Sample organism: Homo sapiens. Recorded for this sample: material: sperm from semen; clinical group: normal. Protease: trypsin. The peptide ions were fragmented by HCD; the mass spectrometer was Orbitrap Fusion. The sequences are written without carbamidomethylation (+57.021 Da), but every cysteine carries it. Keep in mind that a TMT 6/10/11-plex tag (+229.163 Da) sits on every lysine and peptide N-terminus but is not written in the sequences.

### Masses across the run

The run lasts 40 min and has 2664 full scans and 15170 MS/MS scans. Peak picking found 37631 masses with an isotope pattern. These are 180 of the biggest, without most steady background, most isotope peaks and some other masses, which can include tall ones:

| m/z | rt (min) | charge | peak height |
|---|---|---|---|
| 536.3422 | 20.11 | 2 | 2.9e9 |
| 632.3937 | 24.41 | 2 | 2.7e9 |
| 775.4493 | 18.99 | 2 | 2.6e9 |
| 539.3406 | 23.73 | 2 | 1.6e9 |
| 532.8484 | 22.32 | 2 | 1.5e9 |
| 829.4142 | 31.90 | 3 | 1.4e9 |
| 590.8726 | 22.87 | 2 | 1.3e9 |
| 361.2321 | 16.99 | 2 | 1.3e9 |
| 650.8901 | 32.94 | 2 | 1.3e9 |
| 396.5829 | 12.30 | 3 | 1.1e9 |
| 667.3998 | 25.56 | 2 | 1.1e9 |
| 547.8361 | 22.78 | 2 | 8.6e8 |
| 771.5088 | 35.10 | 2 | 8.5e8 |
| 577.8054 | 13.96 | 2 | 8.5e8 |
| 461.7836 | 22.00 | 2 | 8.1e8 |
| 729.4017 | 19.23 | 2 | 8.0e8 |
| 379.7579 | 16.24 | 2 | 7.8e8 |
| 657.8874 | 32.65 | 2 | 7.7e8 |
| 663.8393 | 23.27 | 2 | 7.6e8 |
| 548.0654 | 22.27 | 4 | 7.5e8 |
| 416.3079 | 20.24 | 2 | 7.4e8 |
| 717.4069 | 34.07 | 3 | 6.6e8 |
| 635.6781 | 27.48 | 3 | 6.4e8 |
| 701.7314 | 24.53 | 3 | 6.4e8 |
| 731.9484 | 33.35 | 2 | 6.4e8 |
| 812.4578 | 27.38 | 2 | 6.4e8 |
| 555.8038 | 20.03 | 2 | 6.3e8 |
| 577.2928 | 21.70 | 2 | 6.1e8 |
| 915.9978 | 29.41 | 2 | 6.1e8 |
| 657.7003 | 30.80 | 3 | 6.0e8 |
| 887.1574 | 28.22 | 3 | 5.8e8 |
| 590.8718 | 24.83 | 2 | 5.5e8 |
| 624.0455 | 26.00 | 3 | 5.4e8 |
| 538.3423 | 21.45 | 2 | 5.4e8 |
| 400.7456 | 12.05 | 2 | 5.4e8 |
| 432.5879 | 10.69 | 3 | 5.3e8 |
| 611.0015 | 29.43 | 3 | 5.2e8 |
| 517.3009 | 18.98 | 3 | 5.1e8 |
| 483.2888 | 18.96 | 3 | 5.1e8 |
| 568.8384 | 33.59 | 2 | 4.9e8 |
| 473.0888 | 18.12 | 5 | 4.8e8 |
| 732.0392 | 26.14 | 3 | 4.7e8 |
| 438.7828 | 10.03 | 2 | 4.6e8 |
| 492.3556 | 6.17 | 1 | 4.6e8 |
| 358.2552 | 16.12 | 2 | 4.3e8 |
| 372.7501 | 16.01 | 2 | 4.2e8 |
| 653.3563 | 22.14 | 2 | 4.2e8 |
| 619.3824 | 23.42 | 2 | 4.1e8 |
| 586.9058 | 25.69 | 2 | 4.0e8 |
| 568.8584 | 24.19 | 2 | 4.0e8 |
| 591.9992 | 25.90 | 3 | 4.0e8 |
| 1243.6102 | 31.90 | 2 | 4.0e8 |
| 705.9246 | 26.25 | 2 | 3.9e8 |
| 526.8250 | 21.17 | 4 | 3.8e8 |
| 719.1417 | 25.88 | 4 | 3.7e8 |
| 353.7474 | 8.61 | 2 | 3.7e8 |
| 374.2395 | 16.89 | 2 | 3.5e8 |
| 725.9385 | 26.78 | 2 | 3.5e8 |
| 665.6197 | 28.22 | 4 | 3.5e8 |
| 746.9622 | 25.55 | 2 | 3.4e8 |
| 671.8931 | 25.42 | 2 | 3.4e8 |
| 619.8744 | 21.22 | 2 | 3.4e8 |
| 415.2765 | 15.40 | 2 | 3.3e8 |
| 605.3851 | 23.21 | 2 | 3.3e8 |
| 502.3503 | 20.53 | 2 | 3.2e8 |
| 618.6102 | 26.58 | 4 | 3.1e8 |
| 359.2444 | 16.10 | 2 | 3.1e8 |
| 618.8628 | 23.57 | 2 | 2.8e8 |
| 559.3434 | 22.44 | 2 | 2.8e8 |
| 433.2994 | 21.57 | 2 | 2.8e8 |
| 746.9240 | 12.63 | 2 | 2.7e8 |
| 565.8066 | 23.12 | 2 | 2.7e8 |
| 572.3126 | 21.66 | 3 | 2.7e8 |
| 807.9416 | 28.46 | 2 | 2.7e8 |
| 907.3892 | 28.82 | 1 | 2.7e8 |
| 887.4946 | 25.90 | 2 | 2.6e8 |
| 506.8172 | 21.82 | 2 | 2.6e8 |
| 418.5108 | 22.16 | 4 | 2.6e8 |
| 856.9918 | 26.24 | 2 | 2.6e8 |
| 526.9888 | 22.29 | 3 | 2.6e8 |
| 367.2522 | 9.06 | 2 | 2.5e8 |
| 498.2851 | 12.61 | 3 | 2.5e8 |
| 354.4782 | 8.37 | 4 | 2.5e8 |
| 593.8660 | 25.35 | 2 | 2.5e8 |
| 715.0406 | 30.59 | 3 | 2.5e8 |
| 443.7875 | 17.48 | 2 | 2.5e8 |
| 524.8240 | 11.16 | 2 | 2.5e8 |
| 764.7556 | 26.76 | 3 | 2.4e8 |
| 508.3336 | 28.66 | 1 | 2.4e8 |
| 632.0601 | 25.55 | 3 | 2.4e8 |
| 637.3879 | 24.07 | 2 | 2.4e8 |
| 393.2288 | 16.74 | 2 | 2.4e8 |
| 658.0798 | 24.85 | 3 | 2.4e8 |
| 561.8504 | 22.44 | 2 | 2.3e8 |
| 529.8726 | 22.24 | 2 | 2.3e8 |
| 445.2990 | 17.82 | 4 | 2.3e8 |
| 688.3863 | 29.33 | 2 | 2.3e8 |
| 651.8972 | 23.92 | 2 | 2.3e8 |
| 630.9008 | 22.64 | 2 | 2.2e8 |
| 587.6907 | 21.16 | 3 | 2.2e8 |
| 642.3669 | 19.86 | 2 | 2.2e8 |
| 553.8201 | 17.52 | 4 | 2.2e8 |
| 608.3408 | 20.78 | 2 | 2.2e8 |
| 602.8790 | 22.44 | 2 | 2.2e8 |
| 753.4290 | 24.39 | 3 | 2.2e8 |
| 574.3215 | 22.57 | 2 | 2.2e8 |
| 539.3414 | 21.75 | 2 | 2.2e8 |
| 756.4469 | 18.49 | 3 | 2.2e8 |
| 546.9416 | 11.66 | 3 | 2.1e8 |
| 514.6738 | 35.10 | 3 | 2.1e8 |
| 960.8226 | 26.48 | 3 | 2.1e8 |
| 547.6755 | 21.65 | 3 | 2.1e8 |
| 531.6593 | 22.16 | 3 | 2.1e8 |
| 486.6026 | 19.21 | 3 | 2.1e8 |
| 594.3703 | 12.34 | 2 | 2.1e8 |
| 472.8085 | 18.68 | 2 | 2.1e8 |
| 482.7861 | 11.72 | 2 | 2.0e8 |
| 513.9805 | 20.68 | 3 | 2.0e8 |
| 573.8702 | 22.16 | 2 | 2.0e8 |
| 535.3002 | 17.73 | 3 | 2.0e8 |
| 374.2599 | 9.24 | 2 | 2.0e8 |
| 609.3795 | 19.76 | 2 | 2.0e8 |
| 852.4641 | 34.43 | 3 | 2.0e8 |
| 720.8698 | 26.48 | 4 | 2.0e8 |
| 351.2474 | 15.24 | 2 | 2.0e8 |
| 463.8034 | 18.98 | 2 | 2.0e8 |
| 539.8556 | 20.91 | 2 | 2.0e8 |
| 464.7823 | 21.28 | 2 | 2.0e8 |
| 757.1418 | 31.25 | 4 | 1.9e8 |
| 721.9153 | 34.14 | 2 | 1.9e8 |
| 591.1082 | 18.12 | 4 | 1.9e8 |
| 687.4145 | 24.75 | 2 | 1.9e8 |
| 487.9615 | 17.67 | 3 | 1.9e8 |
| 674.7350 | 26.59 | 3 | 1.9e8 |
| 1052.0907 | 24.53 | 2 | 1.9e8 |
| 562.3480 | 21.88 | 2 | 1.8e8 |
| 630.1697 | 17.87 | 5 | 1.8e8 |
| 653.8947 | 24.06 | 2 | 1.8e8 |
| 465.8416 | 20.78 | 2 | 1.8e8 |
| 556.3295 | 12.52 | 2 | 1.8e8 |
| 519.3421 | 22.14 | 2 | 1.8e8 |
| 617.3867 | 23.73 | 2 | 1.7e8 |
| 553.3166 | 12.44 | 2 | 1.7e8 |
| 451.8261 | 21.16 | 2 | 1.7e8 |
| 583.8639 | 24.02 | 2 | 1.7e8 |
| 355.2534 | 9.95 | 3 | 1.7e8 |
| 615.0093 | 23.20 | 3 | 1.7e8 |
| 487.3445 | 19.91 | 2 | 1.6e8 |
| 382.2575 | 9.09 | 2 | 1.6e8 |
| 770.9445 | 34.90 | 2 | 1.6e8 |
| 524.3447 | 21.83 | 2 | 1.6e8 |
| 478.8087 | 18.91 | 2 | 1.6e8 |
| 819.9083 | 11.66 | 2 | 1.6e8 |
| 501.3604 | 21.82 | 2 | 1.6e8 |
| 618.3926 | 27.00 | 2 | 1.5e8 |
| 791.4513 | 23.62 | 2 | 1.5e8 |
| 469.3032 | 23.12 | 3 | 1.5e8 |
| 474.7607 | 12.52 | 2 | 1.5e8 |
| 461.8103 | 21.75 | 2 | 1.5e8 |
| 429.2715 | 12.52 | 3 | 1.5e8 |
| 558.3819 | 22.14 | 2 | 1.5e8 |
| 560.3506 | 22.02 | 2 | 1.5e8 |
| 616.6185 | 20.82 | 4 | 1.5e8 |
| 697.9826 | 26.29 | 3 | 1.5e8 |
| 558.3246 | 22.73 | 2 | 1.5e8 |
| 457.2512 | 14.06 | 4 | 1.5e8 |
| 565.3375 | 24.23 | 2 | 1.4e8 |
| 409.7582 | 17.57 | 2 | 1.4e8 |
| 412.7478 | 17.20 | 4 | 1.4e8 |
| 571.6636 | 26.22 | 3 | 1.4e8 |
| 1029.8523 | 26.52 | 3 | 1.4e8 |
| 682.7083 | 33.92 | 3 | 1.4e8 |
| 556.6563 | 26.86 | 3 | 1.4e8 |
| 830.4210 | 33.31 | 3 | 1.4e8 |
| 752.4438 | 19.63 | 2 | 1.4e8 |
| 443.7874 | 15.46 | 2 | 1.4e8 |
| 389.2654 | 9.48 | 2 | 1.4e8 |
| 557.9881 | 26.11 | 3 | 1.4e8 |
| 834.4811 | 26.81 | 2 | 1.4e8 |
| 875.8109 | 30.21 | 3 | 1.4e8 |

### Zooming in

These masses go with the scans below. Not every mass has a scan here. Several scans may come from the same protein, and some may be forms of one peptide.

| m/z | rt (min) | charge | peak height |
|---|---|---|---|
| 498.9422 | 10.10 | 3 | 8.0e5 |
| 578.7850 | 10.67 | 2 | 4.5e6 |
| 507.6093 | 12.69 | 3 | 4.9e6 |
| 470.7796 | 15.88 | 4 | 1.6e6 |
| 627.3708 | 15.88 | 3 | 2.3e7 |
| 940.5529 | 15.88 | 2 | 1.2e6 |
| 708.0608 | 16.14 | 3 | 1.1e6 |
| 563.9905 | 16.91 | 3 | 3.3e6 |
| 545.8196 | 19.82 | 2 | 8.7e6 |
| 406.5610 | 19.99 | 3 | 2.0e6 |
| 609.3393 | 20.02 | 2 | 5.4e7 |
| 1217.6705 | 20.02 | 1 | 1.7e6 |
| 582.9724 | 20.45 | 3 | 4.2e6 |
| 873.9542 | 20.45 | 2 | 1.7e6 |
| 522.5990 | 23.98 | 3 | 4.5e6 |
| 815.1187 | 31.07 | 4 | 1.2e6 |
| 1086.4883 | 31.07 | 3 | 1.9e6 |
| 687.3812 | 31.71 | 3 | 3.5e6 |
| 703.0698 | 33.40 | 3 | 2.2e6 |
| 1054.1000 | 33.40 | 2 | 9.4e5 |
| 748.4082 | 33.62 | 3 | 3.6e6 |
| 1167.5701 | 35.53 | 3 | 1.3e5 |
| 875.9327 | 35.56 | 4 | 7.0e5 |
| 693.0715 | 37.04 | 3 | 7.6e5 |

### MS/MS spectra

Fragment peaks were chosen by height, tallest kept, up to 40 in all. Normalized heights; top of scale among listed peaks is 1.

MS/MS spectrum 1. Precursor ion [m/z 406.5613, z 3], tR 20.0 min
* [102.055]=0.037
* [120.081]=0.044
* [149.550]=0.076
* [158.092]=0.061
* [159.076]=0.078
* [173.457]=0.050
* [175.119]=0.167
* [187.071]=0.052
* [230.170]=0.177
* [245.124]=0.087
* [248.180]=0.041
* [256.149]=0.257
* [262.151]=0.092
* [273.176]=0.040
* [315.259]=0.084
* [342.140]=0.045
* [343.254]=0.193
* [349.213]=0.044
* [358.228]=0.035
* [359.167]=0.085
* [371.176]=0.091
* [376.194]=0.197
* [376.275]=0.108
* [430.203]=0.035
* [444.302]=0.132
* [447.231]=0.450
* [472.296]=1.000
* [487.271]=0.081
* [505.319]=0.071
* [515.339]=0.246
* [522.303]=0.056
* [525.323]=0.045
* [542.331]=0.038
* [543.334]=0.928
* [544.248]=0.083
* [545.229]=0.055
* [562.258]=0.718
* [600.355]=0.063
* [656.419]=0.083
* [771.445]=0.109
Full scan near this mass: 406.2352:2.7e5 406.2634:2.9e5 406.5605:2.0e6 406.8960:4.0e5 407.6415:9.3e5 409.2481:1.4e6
Top hit: LEALDANSR (99%)
Protein: Clathrin light chain A (CLTA, P09496)
Ions assigned: 102.055 = E immonium, 158.092 = y1-NH3, 159.076 = internal-DA-CO, 175.119 = y1, 187.071 = internal-DA, 230.170 = cleaved tag, 245.124 = y2-NH3, 262.151 = y2, 315.259 = a1, 343.254 = b1, 359.167 = y3-NH3, 376.194 = y3, 430.203 = y4-NH3, 444.302 = a2, 447.231 = y4, 472.296 = b2, 515.339 = a3, 525.323 = b3-H2O, 543.334 = b3, 544.248 = y5-H2O, 545.229 = y5-NH3, 562.258 = y5, 656.419 = b4, 771.445 = b5

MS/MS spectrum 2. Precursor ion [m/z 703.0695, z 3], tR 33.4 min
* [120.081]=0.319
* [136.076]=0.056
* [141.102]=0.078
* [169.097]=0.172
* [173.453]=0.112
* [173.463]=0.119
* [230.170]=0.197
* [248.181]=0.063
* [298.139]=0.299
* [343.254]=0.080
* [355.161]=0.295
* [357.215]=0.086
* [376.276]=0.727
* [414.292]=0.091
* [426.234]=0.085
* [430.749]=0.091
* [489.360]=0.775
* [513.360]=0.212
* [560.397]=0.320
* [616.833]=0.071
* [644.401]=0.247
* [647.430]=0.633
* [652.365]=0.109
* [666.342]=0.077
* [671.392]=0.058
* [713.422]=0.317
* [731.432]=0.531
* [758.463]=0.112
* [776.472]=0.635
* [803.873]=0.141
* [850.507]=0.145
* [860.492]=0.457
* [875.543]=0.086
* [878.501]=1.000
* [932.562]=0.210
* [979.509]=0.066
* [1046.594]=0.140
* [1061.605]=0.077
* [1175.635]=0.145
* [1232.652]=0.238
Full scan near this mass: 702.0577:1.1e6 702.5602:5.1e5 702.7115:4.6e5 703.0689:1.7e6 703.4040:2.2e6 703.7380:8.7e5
Top hit: IAVMSFPAEGVESALK (99%)
Protein: Cyclin-G-associated kinase (GAK, O14976)
Ions assigned: 120.081 = F immonium, 141.102 = internal-PA-CO, 169.097 = internal-PA, 230.170 = cleaved tag, 298.139 = internal-PAE, 343.254 = b1, 355.161 = internal-PAEG, 376.276 = y1, 414.292 = b2, 489.360 = y2, 513.360 = b3, 560.397 = y3, 644.401 = b4, 647.430 = y4, 713.422 = b5-H2O, 731.432 = b5, 758.463 = y5-H2O, 776.472 = y5, 850.507 = a6, 860.492 = b6-H2O, 875.543 = y6, 878.501 = b6, 932.562 = y7, 1046.594 = b8, 1061.605 = y8, 1175.635 = b9, 1232.652 = b10

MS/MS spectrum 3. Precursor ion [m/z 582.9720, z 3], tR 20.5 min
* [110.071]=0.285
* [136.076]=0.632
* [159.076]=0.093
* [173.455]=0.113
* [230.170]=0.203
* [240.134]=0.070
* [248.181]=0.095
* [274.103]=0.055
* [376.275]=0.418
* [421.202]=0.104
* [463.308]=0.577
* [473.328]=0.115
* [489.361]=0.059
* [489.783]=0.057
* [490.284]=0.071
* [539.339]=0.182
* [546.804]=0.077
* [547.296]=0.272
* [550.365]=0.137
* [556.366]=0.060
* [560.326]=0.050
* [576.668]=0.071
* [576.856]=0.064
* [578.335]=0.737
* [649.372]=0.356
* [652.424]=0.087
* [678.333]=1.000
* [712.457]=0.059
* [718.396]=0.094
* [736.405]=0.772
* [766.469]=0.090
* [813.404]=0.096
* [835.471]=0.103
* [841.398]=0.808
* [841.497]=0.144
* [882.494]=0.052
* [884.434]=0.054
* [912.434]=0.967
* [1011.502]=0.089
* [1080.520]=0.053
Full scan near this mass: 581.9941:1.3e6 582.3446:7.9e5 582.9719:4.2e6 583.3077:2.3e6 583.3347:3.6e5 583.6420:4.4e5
Top hit: DTTMYAVSADSK (99%)
Protein: Mitochondrial-processing peptidase subunit alpha (PMPCA, Q10713)
Ions assigned: 136.076 = Y immonium, 159.076 = internal-SA, 230.170 = cleaved tag, 274.103 = internal-SAD, 376.275 = y1, 463.308 = y2, 547.296 = b3, 560.326 = y3-H2O, 578.335 = y3, 649.372 = y4, 678.333 = b4, 718.396 = y5-H2O, 736.405 = y5, 813.404 = a5, 835.471 = y6, 841.398 = b5, 884.434 = a6, 912.434 = b6, 1011.502 = b7, 1080.520 = b8-H2O

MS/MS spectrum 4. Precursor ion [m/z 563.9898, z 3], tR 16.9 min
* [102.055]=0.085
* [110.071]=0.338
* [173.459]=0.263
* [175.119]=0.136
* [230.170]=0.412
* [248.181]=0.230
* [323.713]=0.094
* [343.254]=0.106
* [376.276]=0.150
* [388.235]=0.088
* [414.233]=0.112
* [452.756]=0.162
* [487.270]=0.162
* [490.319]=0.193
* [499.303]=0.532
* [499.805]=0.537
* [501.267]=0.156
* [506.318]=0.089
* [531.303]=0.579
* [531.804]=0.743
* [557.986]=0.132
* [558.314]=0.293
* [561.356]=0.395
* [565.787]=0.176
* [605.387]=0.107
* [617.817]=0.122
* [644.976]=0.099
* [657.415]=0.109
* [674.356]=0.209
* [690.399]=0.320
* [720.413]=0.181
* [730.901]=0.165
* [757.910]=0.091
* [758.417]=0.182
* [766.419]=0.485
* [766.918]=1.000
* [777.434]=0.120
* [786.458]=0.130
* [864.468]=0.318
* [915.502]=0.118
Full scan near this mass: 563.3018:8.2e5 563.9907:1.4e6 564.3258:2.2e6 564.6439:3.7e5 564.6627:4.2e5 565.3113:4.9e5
Top hit: LLSNEEEKNR (99%)
Protein: Cyclin-G-associated kinase (GAK, O14976)
Ions assigned: 102.055 = E immonium, 175.119 = y1, 230.170 = cleaved tag, 323.713 = y3++, 343.254 = b1, 388.235 = y4++, 452.756 = y5++, 557.986 = parent-H2O+++, 558.314 = parent-NH3+++, 565.787 = y7-NH3++, 617.817 = y8++, 657.415 = b4, 674.356 = y9++, 758.417 = b9++, 786.458 = b5, 915.502 = b6

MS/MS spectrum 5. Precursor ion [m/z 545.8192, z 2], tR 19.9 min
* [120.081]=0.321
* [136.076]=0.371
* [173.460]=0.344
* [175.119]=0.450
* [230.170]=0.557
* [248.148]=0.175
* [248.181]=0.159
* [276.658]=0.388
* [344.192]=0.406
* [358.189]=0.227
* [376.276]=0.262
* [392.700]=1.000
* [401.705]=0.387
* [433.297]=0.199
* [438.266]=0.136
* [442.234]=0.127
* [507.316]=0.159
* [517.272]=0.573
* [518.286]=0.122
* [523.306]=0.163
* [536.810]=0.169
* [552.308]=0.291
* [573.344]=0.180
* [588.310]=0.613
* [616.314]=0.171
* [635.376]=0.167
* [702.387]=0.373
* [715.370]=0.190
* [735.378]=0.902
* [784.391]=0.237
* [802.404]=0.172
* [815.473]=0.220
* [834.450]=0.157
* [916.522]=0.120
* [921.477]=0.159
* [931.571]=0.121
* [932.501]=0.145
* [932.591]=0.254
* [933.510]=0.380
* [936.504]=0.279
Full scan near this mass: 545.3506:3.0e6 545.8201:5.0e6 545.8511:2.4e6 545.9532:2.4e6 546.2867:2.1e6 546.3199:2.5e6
Top hit: TIEELTR (85%)
Protein: Optineurin (OPTN, Q96CV9)
Ions assigned: 175.119 = y1, 230.170 = cleaved tag, 518.286 = y4, 536.810 = parent-H2O++, 573.344 = b3, 702.387 = b4, 815.473 = b5, 916.522 = b6

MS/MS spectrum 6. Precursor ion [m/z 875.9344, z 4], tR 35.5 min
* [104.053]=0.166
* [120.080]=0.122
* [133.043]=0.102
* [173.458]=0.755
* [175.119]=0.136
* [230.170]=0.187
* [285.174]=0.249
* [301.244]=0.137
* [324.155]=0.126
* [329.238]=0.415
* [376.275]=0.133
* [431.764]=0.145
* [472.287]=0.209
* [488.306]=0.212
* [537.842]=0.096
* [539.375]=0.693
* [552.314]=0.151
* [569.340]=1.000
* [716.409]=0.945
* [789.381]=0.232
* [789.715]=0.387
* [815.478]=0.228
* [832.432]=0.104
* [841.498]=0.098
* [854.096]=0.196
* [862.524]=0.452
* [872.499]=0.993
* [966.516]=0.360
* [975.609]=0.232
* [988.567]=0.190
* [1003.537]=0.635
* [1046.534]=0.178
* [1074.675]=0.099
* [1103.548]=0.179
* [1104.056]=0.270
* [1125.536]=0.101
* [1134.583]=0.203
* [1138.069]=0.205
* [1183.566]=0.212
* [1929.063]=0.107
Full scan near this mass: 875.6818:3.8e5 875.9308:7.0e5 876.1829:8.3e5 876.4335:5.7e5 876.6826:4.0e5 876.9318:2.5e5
Top hit: VPLPPELVEQFGHMQCNCMMGVFPPISR at M+1 (99%)
Protein: Nuclear pore complex protein Nup155 (NUP155, O75694)
Ions assigned: 104.053 = M immonium, 120.080 = F immonium, 133.043 = C(cam) immonium, 175.119 = y1, 230.170 = cleaved tag, 285.174 = y5++, 301.244 = a1, 324.155 = internal-PPE, 329.238 = b1, 472.287 = y4, 539.375 = b3, 552.314 = y5-NH3, 569.340 = y5, 716.409 = y6, 815.478 = y7, 862.524 = b6, 872.499 = y8, 966.516 = b15++, 975.609 = b7, 1003.537 = y9, 1046.534 = b16++, 1074.675 = b8, 1103.548 = b17++, 1104.056 = b17++ M+1, 1134.583 = y10, 1183.566 = b18++

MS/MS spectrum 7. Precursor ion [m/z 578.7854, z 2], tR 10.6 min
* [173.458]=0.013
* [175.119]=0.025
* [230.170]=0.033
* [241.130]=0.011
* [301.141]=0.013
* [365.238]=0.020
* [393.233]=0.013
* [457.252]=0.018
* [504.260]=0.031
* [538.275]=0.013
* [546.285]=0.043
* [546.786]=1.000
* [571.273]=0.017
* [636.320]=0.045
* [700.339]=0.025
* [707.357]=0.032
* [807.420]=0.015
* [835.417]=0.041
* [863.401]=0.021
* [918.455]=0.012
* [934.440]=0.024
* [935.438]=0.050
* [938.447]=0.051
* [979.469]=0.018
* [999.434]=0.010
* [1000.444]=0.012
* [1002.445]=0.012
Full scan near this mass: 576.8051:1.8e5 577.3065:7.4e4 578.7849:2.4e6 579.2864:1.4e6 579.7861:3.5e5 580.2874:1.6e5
Top hit: YGGEAQM(+15.99)R (90%)
Protein: Nuclear pore complex protein Nup155 (NUP155, O75694)
Ions assigned: 175.119 = y1, 230.170 = cleaved tag, 365.238 = a1, 393.233 = b1, 457.252 = y4-CH4SO, 546.786 = parent-CH4SO++, 636.320 = b4, 700.339 = y7-CH4SO, 707.357 = b5, 807.420 = a6, 835.417 = b6, 918.455 = b7-CH4SO

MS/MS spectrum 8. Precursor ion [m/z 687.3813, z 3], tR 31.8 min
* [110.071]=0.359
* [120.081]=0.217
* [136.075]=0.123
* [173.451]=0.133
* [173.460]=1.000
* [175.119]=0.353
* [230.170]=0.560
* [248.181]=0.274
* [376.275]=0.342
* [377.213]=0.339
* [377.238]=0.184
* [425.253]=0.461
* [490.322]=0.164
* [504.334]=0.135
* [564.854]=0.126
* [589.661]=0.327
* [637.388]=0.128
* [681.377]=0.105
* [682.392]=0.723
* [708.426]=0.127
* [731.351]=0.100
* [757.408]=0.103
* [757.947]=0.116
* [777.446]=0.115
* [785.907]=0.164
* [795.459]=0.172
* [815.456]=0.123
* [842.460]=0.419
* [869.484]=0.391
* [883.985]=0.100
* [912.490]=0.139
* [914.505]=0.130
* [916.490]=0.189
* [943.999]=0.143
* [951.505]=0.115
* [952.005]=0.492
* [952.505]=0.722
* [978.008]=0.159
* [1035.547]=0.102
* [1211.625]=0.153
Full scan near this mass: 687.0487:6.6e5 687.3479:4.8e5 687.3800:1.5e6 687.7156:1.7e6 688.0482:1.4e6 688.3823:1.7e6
Top hit: FLFASVMADKDTTR (99%)
Protein: Sortilin (SORT1, Q99523)
Ions assigned: 120.081 = F immonium, 175.119 = y1, 230.170 = cleaved tag, 377.213 = y3, 377.238 = b1, 425.253 = y5++, 490.322 = b2, 637.388 = b3, 681.377 = parent-H2O+++, 708.426 = b4, 777.446 = b5-H2O, 785.907 = y12++, 795.459 = b5, 842.460 = b11++, 883.985 = b12-H2O++, 1211.625 = b9

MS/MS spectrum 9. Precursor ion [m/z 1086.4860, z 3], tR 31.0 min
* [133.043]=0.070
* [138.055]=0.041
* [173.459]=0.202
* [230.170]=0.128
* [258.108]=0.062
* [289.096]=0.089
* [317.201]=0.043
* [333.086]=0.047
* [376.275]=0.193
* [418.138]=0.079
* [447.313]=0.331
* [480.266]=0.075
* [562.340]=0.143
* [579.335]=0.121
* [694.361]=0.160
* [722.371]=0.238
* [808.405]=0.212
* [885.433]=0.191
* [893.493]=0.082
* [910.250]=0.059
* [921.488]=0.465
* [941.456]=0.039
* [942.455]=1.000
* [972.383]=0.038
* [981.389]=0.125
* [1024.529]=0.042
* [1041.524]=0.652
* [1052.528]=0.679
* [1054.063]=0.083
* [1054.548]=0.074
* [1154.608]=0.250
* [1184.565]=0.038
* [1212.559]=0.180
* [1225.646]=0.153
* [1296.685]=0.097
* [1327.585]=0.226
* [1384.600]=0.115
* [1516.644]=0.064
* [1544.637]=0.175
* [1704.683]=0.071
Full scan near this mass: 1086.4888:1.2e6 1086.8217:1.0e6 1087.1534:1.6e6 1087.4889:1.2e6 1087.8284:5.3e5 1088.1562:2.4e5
Top hit: SYVDNLMCDGCCQEAAIVGYCDAK (99%)
Protein: Profilin-2 (PFN2, P35080)
Ions assigned: 133.043 = C(cam) immonium, 230.170 = cleaved tag, 258.108 = internal-QE, 289.096 = internal-CQ, 317.201 = b1, 333.086 = internal-CDG, 376.275 = y1, 418.138 = internal-CQE, 447.313 = y2, 480.266 = b2, 562.340 = y3, 579.335 = b3, 694.361 = b4, 722.371 = y4, 808.405 = b5, 885.433 = y5, 893.493 = a6, 921.488 = b6, 942.455 = y6, 1024.529 = a7, 1041.524 = y7, 1052.528 = b7, 1154.608 = y8, 1184.565 = a8, 1212.559 = b8, 1225.646 = y9, 1296.685 = y10, 1327.585 = b9, 1384.600 = b10, 1516.644 = a11, 1544.637 = b11, 1704.683 = b12

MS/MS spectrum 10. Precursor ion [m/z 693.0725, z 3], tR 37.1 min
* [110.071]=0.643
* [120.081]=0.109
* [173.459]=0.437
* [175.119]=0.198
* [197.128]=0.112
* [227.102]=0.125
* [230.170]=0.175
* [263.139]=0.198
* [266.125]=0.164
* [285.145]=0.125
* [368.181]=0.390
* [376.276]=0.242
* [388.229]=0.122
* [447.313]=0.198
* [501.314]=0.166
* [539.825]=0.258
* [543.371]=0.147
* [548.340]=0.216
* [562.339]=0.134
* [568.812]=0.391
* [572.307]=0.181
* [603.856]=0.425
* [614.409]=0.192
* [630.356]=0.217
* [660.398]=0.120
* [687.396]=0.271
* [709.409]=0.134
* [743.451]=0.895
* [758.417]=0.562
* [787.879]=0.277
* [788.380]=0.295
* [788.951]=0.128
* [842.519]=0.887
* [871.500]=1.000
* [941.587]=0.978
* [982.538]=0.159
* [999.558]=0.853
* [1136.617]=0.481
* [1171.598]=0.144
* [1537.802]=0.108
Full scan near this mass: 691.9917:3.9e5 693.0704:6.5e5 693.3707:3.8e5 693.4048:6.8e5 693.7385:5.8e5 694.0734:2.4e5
Top hit: LSIAEVVHQLQEIAAAR (99%)
Protein: Cyclin-G-associated kinase (GAK, O14976)
Ions assigned: 110.071 = H immonium, 175.119 = y1, 230.170 = cleaved tag, 266.125 = internal-HQ, 388.229 = y4, 501.314 = y5, 539.825 = b8++, 543.371 = b3, 568.812 = y10++, 603.856 = b9++, 614.409 = b4, 630.356 = y6, 660.398 = b10++, 687.396 = parent-NH3+++, 743.451 = b5, 758.417 = y7, 788.951 = b12++, 842.519 = b6, 871.500 = y8, 941.587 = b7, 982.538 = y9-NH3, 999.558 = y9, 1136.617 = y10

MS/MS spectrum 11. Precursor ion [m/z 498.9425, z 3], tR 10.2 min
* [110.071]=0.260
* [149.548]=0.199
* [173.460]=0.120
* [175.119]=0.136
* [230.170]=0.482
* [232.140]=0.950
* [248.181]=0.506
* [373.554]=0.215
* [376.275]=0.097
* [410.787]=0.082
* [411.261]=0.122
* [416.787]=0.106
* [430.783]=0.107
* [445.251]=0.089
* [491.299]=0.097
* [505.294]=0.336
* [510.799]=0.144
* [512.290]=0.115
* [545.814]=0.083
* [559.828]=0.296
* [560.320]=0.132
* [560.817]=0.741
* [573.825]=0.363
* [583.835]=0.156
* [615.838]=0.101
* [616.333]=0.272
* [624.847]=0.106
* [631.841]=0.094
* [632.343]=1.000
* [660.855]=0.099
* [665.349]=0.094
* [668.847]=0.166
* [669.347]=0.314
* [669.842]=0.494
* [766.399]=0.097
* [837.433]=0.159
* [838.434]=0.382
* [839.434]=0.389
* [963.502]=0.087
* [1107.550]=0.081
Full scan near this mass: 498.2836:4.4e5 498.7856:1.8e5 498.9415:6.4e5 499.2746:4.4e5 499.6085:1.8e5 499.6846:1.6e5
Top hit: KSSVCQN(+0.98)GR (95%)
Protein: Sortilin (SORT1, Q99523)
Ions assigned: 175.119 = y1, 230.170 = cleaved tag, 232.140 = y2, 430.783 = b4++, 510.799 = b5++, 632.343 = b7++, 660.855 = b8++

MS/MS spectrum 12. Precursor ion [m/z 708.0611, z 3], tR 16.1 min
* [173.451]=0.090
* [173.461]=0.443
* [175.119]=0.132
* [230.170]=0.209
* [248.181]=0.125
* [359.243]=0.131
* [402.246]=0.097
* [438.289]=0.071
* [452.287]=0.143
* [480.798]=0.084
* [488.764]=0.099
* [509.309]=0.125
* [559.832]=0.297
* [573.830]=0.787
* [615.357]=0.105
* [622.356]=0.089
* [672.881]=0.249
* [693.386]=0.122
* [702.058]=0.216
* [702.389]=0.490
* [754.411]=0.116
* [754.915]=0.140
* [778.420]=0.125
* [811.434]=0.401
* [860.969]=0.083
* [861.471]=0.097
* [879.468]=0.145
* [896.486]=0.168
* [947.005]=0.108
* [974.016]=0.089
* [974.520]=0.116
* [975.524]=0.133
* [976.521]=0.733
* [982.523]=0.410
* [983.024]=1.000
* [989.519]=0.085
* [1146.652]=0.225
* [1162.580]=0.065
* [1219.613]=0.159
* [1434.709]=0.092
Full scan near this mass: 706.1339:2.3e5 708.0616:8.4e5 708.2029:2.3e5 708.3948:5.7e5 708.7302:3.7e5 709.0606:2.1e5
Top hit: TKSQGGEPTYNVAVGR (99%)
Protein: Profilin-2 (PFN2, P35080)
Ions assigned: 175.119 = y1, 230.170 = cleaved tag, 402.246 = y4, 452.287 = b4++, 480.798 = b5++, 488.764 = y9++, 509.309 = b6++, 573.830 = b7++, 615.357 = y6, 622.356 = b8++, 672.881 = b9++, 702.058 = parent-H2O+++, 702.389 = parent-NH3+++, 754.411 = b10++, 754.915 = b10++ M+1, 778.420 = y7, 811.434 = b11++, 860.969 = b12++, 861.471 = b12++ M+1, 879.468 = y8, 896.486 = b13++, 976.521 = y9, 1146.652 = b7, 1162.580 = y11, 1219.613 = y12, 1434.709 = y14

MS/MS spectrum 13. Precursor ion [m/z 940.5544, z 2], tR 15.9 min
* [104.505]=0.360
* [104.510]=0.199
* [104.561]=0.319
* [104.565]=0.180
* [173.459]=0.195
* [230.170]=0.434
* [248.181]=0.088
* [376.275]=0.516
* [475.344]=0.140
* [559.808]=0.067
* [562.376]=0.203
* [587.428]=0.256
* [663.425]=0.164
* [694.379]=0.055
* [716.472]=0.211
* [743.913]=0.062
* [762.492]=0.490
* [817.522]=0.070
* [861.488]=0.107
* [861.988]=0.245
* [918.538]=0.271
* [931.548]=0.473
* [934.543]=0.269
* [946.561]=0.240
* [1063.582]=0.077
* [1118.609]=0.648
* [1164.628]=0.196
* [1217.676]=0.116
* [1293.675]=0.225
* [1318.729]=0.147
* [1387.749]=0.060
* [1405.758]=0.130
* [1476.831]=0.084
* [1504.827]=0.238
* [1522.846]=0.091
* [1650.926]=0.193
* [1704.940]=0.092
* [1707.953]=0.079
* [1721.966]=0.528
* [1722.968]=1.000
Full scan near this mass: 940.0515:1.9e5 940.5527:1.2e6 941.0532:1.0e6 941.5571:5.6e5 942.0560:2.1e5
Top hit: KETEGDVTSVK (99%)
Protein: T-complex protein 1 subunit theta (CCT8, P50990)
Ions assigned: 230.170 = cleaved tag, 376.275 = y1, 475.344 = y2, 559.808 = b6++, 562.376 = y3, 587.428 = b1, 663.425 = y4, 694.379 = b9-H2O++, 716.472 = b2, 743.913 = b10-H2O++, 762.492 = y5, 817.522 = b3, 931.548 = parent-H2O++, 934.543 = y7, 946.561 = b4, 1063.582 = y8, 1118.609 = b6, 1164.628 = y9, 1217.676 = b7, 1293.675 = y10, 1318.729 = b8, 1387.749 = b9-H2O, 1405.758 = b9, 1476.831 = a10, 1504.827 = b10

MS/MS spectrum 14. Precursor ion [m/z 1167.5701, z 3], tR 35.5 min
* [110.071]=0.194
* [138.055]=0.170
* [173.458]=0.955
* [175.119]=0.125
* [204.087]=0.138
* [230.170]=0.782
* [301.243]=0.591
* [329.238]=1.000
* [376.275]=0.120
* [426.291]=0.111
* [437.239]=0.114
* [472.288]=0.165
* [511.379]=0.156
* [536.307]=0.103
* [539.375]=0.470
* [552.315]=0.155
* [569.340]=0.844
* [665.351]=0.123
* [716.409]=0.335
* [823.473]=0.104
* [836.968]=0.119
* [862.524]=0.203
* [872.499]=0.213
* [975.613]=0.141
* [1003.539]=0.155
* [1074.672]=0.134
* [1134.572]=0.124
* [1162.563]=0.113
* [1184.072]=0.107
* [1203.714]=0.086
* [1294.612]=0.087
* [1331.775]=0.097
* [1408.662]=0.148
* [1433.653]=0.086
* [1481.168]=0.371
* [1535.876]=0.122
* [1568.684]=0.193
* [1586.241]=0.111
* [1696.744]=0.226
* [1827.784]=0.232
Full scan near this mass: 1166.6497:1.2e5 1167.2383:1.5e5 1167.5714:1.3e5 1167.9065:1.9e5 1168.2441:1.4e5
Top hit: VPLPPELVEQFGHMQCNCMMGVFPPISR at M+1 (99%)
Protein: Nuclear pore complex protein Nup155 (NUP155, O75694)
Ions assigned: 110.071 = H immonium, 175.119 = y1, 230.170 = cleaved tag, 301.243 = a1, 329.238 = b1, 426.291 = b2, 437.239 = internal-LPPE, 472.288 = y4, 511.379 = a3, 536.307 = internal-PPELV, 539.375 = b3, 552.315 = y5-NH3, 569.340 = y5, 665.351 = internal-PPELVE, 716.409 = y6, 836.968 = b13++, 862.524 = b6, 872.499 = y8, 975.613 = b7, 1003.539 = y9, 1074.672 = b8, 1134.572 = y10, 1203.714 = b9, 1294.612 = y11, 1331.775 = b10, 1408.662 = y12, 1481.168 = y25++, 1535.876 = b12, 1568.684 = y13, 1586.241 = y27++, 1696.744 = y14, 1827.784 = y15

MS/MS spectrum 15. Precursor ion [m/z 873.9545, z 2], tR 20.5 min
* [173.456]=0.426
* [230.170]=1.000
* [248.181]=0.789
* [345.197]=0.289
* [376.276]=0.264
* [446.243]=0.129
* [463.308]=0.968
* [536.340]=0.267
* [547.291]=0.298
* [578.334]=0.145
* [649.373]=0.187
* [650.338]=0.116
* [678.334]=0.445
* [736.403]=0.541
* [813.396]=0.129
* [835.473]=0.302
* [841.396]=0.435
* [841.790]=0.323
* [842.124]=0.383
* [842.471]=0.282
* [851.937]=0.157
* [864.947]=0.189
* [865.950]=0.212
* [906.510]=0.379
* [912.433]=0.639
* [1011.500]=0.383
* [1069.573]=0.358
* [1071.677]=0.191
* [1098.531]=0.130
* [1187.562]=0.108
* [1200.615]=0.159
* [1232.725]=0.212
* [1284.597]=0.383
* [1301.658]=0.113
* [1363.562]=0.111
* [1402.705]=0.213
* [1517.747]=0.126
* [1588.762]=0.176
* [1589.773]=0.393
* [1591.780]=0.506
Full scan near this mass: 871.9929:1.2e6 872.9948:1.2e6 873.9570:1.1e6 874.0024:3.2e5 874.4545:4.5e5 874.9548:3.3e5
The same neutral mass as scan 3, at another charge and at about the same time. Recurring here: that scan's b6, b7, y1, y2, y3, y4, y5 and y6.
Top hit: DTTMYAVSADSK (99%)
Protein: Mitochondrial-processing peptidase subunit alpha (PMPCA, Q10713)
Ions assigned: 230.170 = cleaved tag, 345.197 = b1, 376.276 = y1, 446.243 = b2, 463.308 = y2, 547.291 = b3, 578.334 = y3, 649.373 = y4, 650.338 = a4, 678.334 = b4, 736.403 = y5, 813.396 = a5, 835.473 = y6, 841.396 = b5, 864.947 = parent-H2O++, 906.510 = y7, 912.433 = b6, 1011.500 = b7, 1069.573 = y8, 1098.531 = b8, 1200.615 = y9, 1284.597 = b10, 1301.658 = y10, 1402.705 = y11

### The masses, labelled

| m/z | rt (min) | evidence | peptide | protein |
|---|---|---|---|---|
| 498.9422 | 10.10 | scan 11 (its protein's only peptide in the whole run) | KSSVCQN(+0.98)GR | SORT1 (rests on one peptide) |
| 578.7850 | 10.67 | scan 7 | YGGEAQM(+15.99)R | NUP155 |
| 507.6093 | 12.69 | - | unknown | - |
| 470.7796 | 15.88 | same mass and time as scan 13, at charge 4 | KETEGDVTSVK | CCT8 |
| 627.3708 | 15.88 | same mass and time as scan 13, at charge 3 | KETEGDVTSVK | CCT8 |
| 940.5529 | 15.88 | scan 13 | KETEGDVTSVK | CCT8 |
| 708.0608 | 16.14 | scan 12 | TKSQGGEPTYNVAVGR | PFN2 |
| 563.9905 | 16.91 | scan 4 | LLSNEEEKNR | GAK |
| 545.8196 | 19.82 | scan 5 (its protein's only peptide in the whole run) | TIEELTR | OPTN (rests on one peptide) |
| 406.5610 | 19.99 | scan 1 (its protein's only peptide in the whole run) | LEALDANSR | CLTA (rests on one peptide) |
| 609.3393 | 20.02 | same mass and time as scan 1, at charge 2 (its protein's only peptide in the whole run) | LEALDANSR | CLTA (rests on one peptide) |
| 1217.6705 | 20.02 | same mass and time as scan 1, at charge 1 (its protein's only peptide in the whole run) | LEALDANSR | CLTA (rests on one peptide) |
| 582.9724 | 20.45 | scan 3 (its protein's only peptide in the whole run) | DTTMYAVSADSK | PMPCA (rests on one peptide) |
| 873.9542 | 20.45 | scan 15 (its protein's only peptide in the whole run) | DTTMYAVSADSK | PMPCA (rests on one peptide) |
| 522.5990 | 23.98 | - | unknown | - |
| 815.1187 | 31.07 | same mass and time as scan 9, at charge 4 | SYVDNLMCDGCCQEAAIVGYCDAK | PFN2 |
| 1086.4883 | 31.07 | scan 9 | SYVDNLMCDGCCQEAAIVGYCDAK | PFN2 |
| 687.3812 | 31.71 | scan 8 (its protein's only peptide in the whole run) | FLFASVMADKDTTR | SORT1 (rests on one peptide) |
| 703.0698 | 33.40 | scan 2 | IAVMSFPAEGVESALK | GAK |
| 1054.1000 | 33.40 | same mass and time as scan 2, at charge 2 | IAVMSFPAEGVESALK | GAK |
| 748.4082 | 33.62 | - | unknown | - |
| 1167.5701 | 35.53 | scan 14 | VPLPPELVEQFGHMQCNCMMGVFPPISR at M+1 | NUP155 |
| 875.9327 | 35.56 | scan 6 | VPLPPELVEQFGHMQCNCMMGVFPPISR at M+1 | NUP155 |
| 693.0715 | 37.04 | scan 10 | LSIAEVVHQLQEIAAAR | GAK |

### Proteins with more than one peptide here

- Scans 2, 4 and 10: 3 peptides of Cyclin-G-associated kinase (GAK, O14976). These scans cover residues 71-80, 304-320 and 417-432 of its 1311 residues.
- Scans 6, 7 and 14: 2 peptides of Nuclear pore complex protein Nup155 (NUP155, O75694). These scans cover residues 87-114 and 576-583 of its 1391 residues.
- Scans 8 and 11: 2 peptides of Sortilin (SORT1, Q99523). These scans cover residues 312-325 and 647-655 of its 831 residues.
- Scans 9 and 12: 2 peptides of Profilin-2 (PFN2, P35080). These scans cover residues 6-29 and 90-105 of its 140 residues.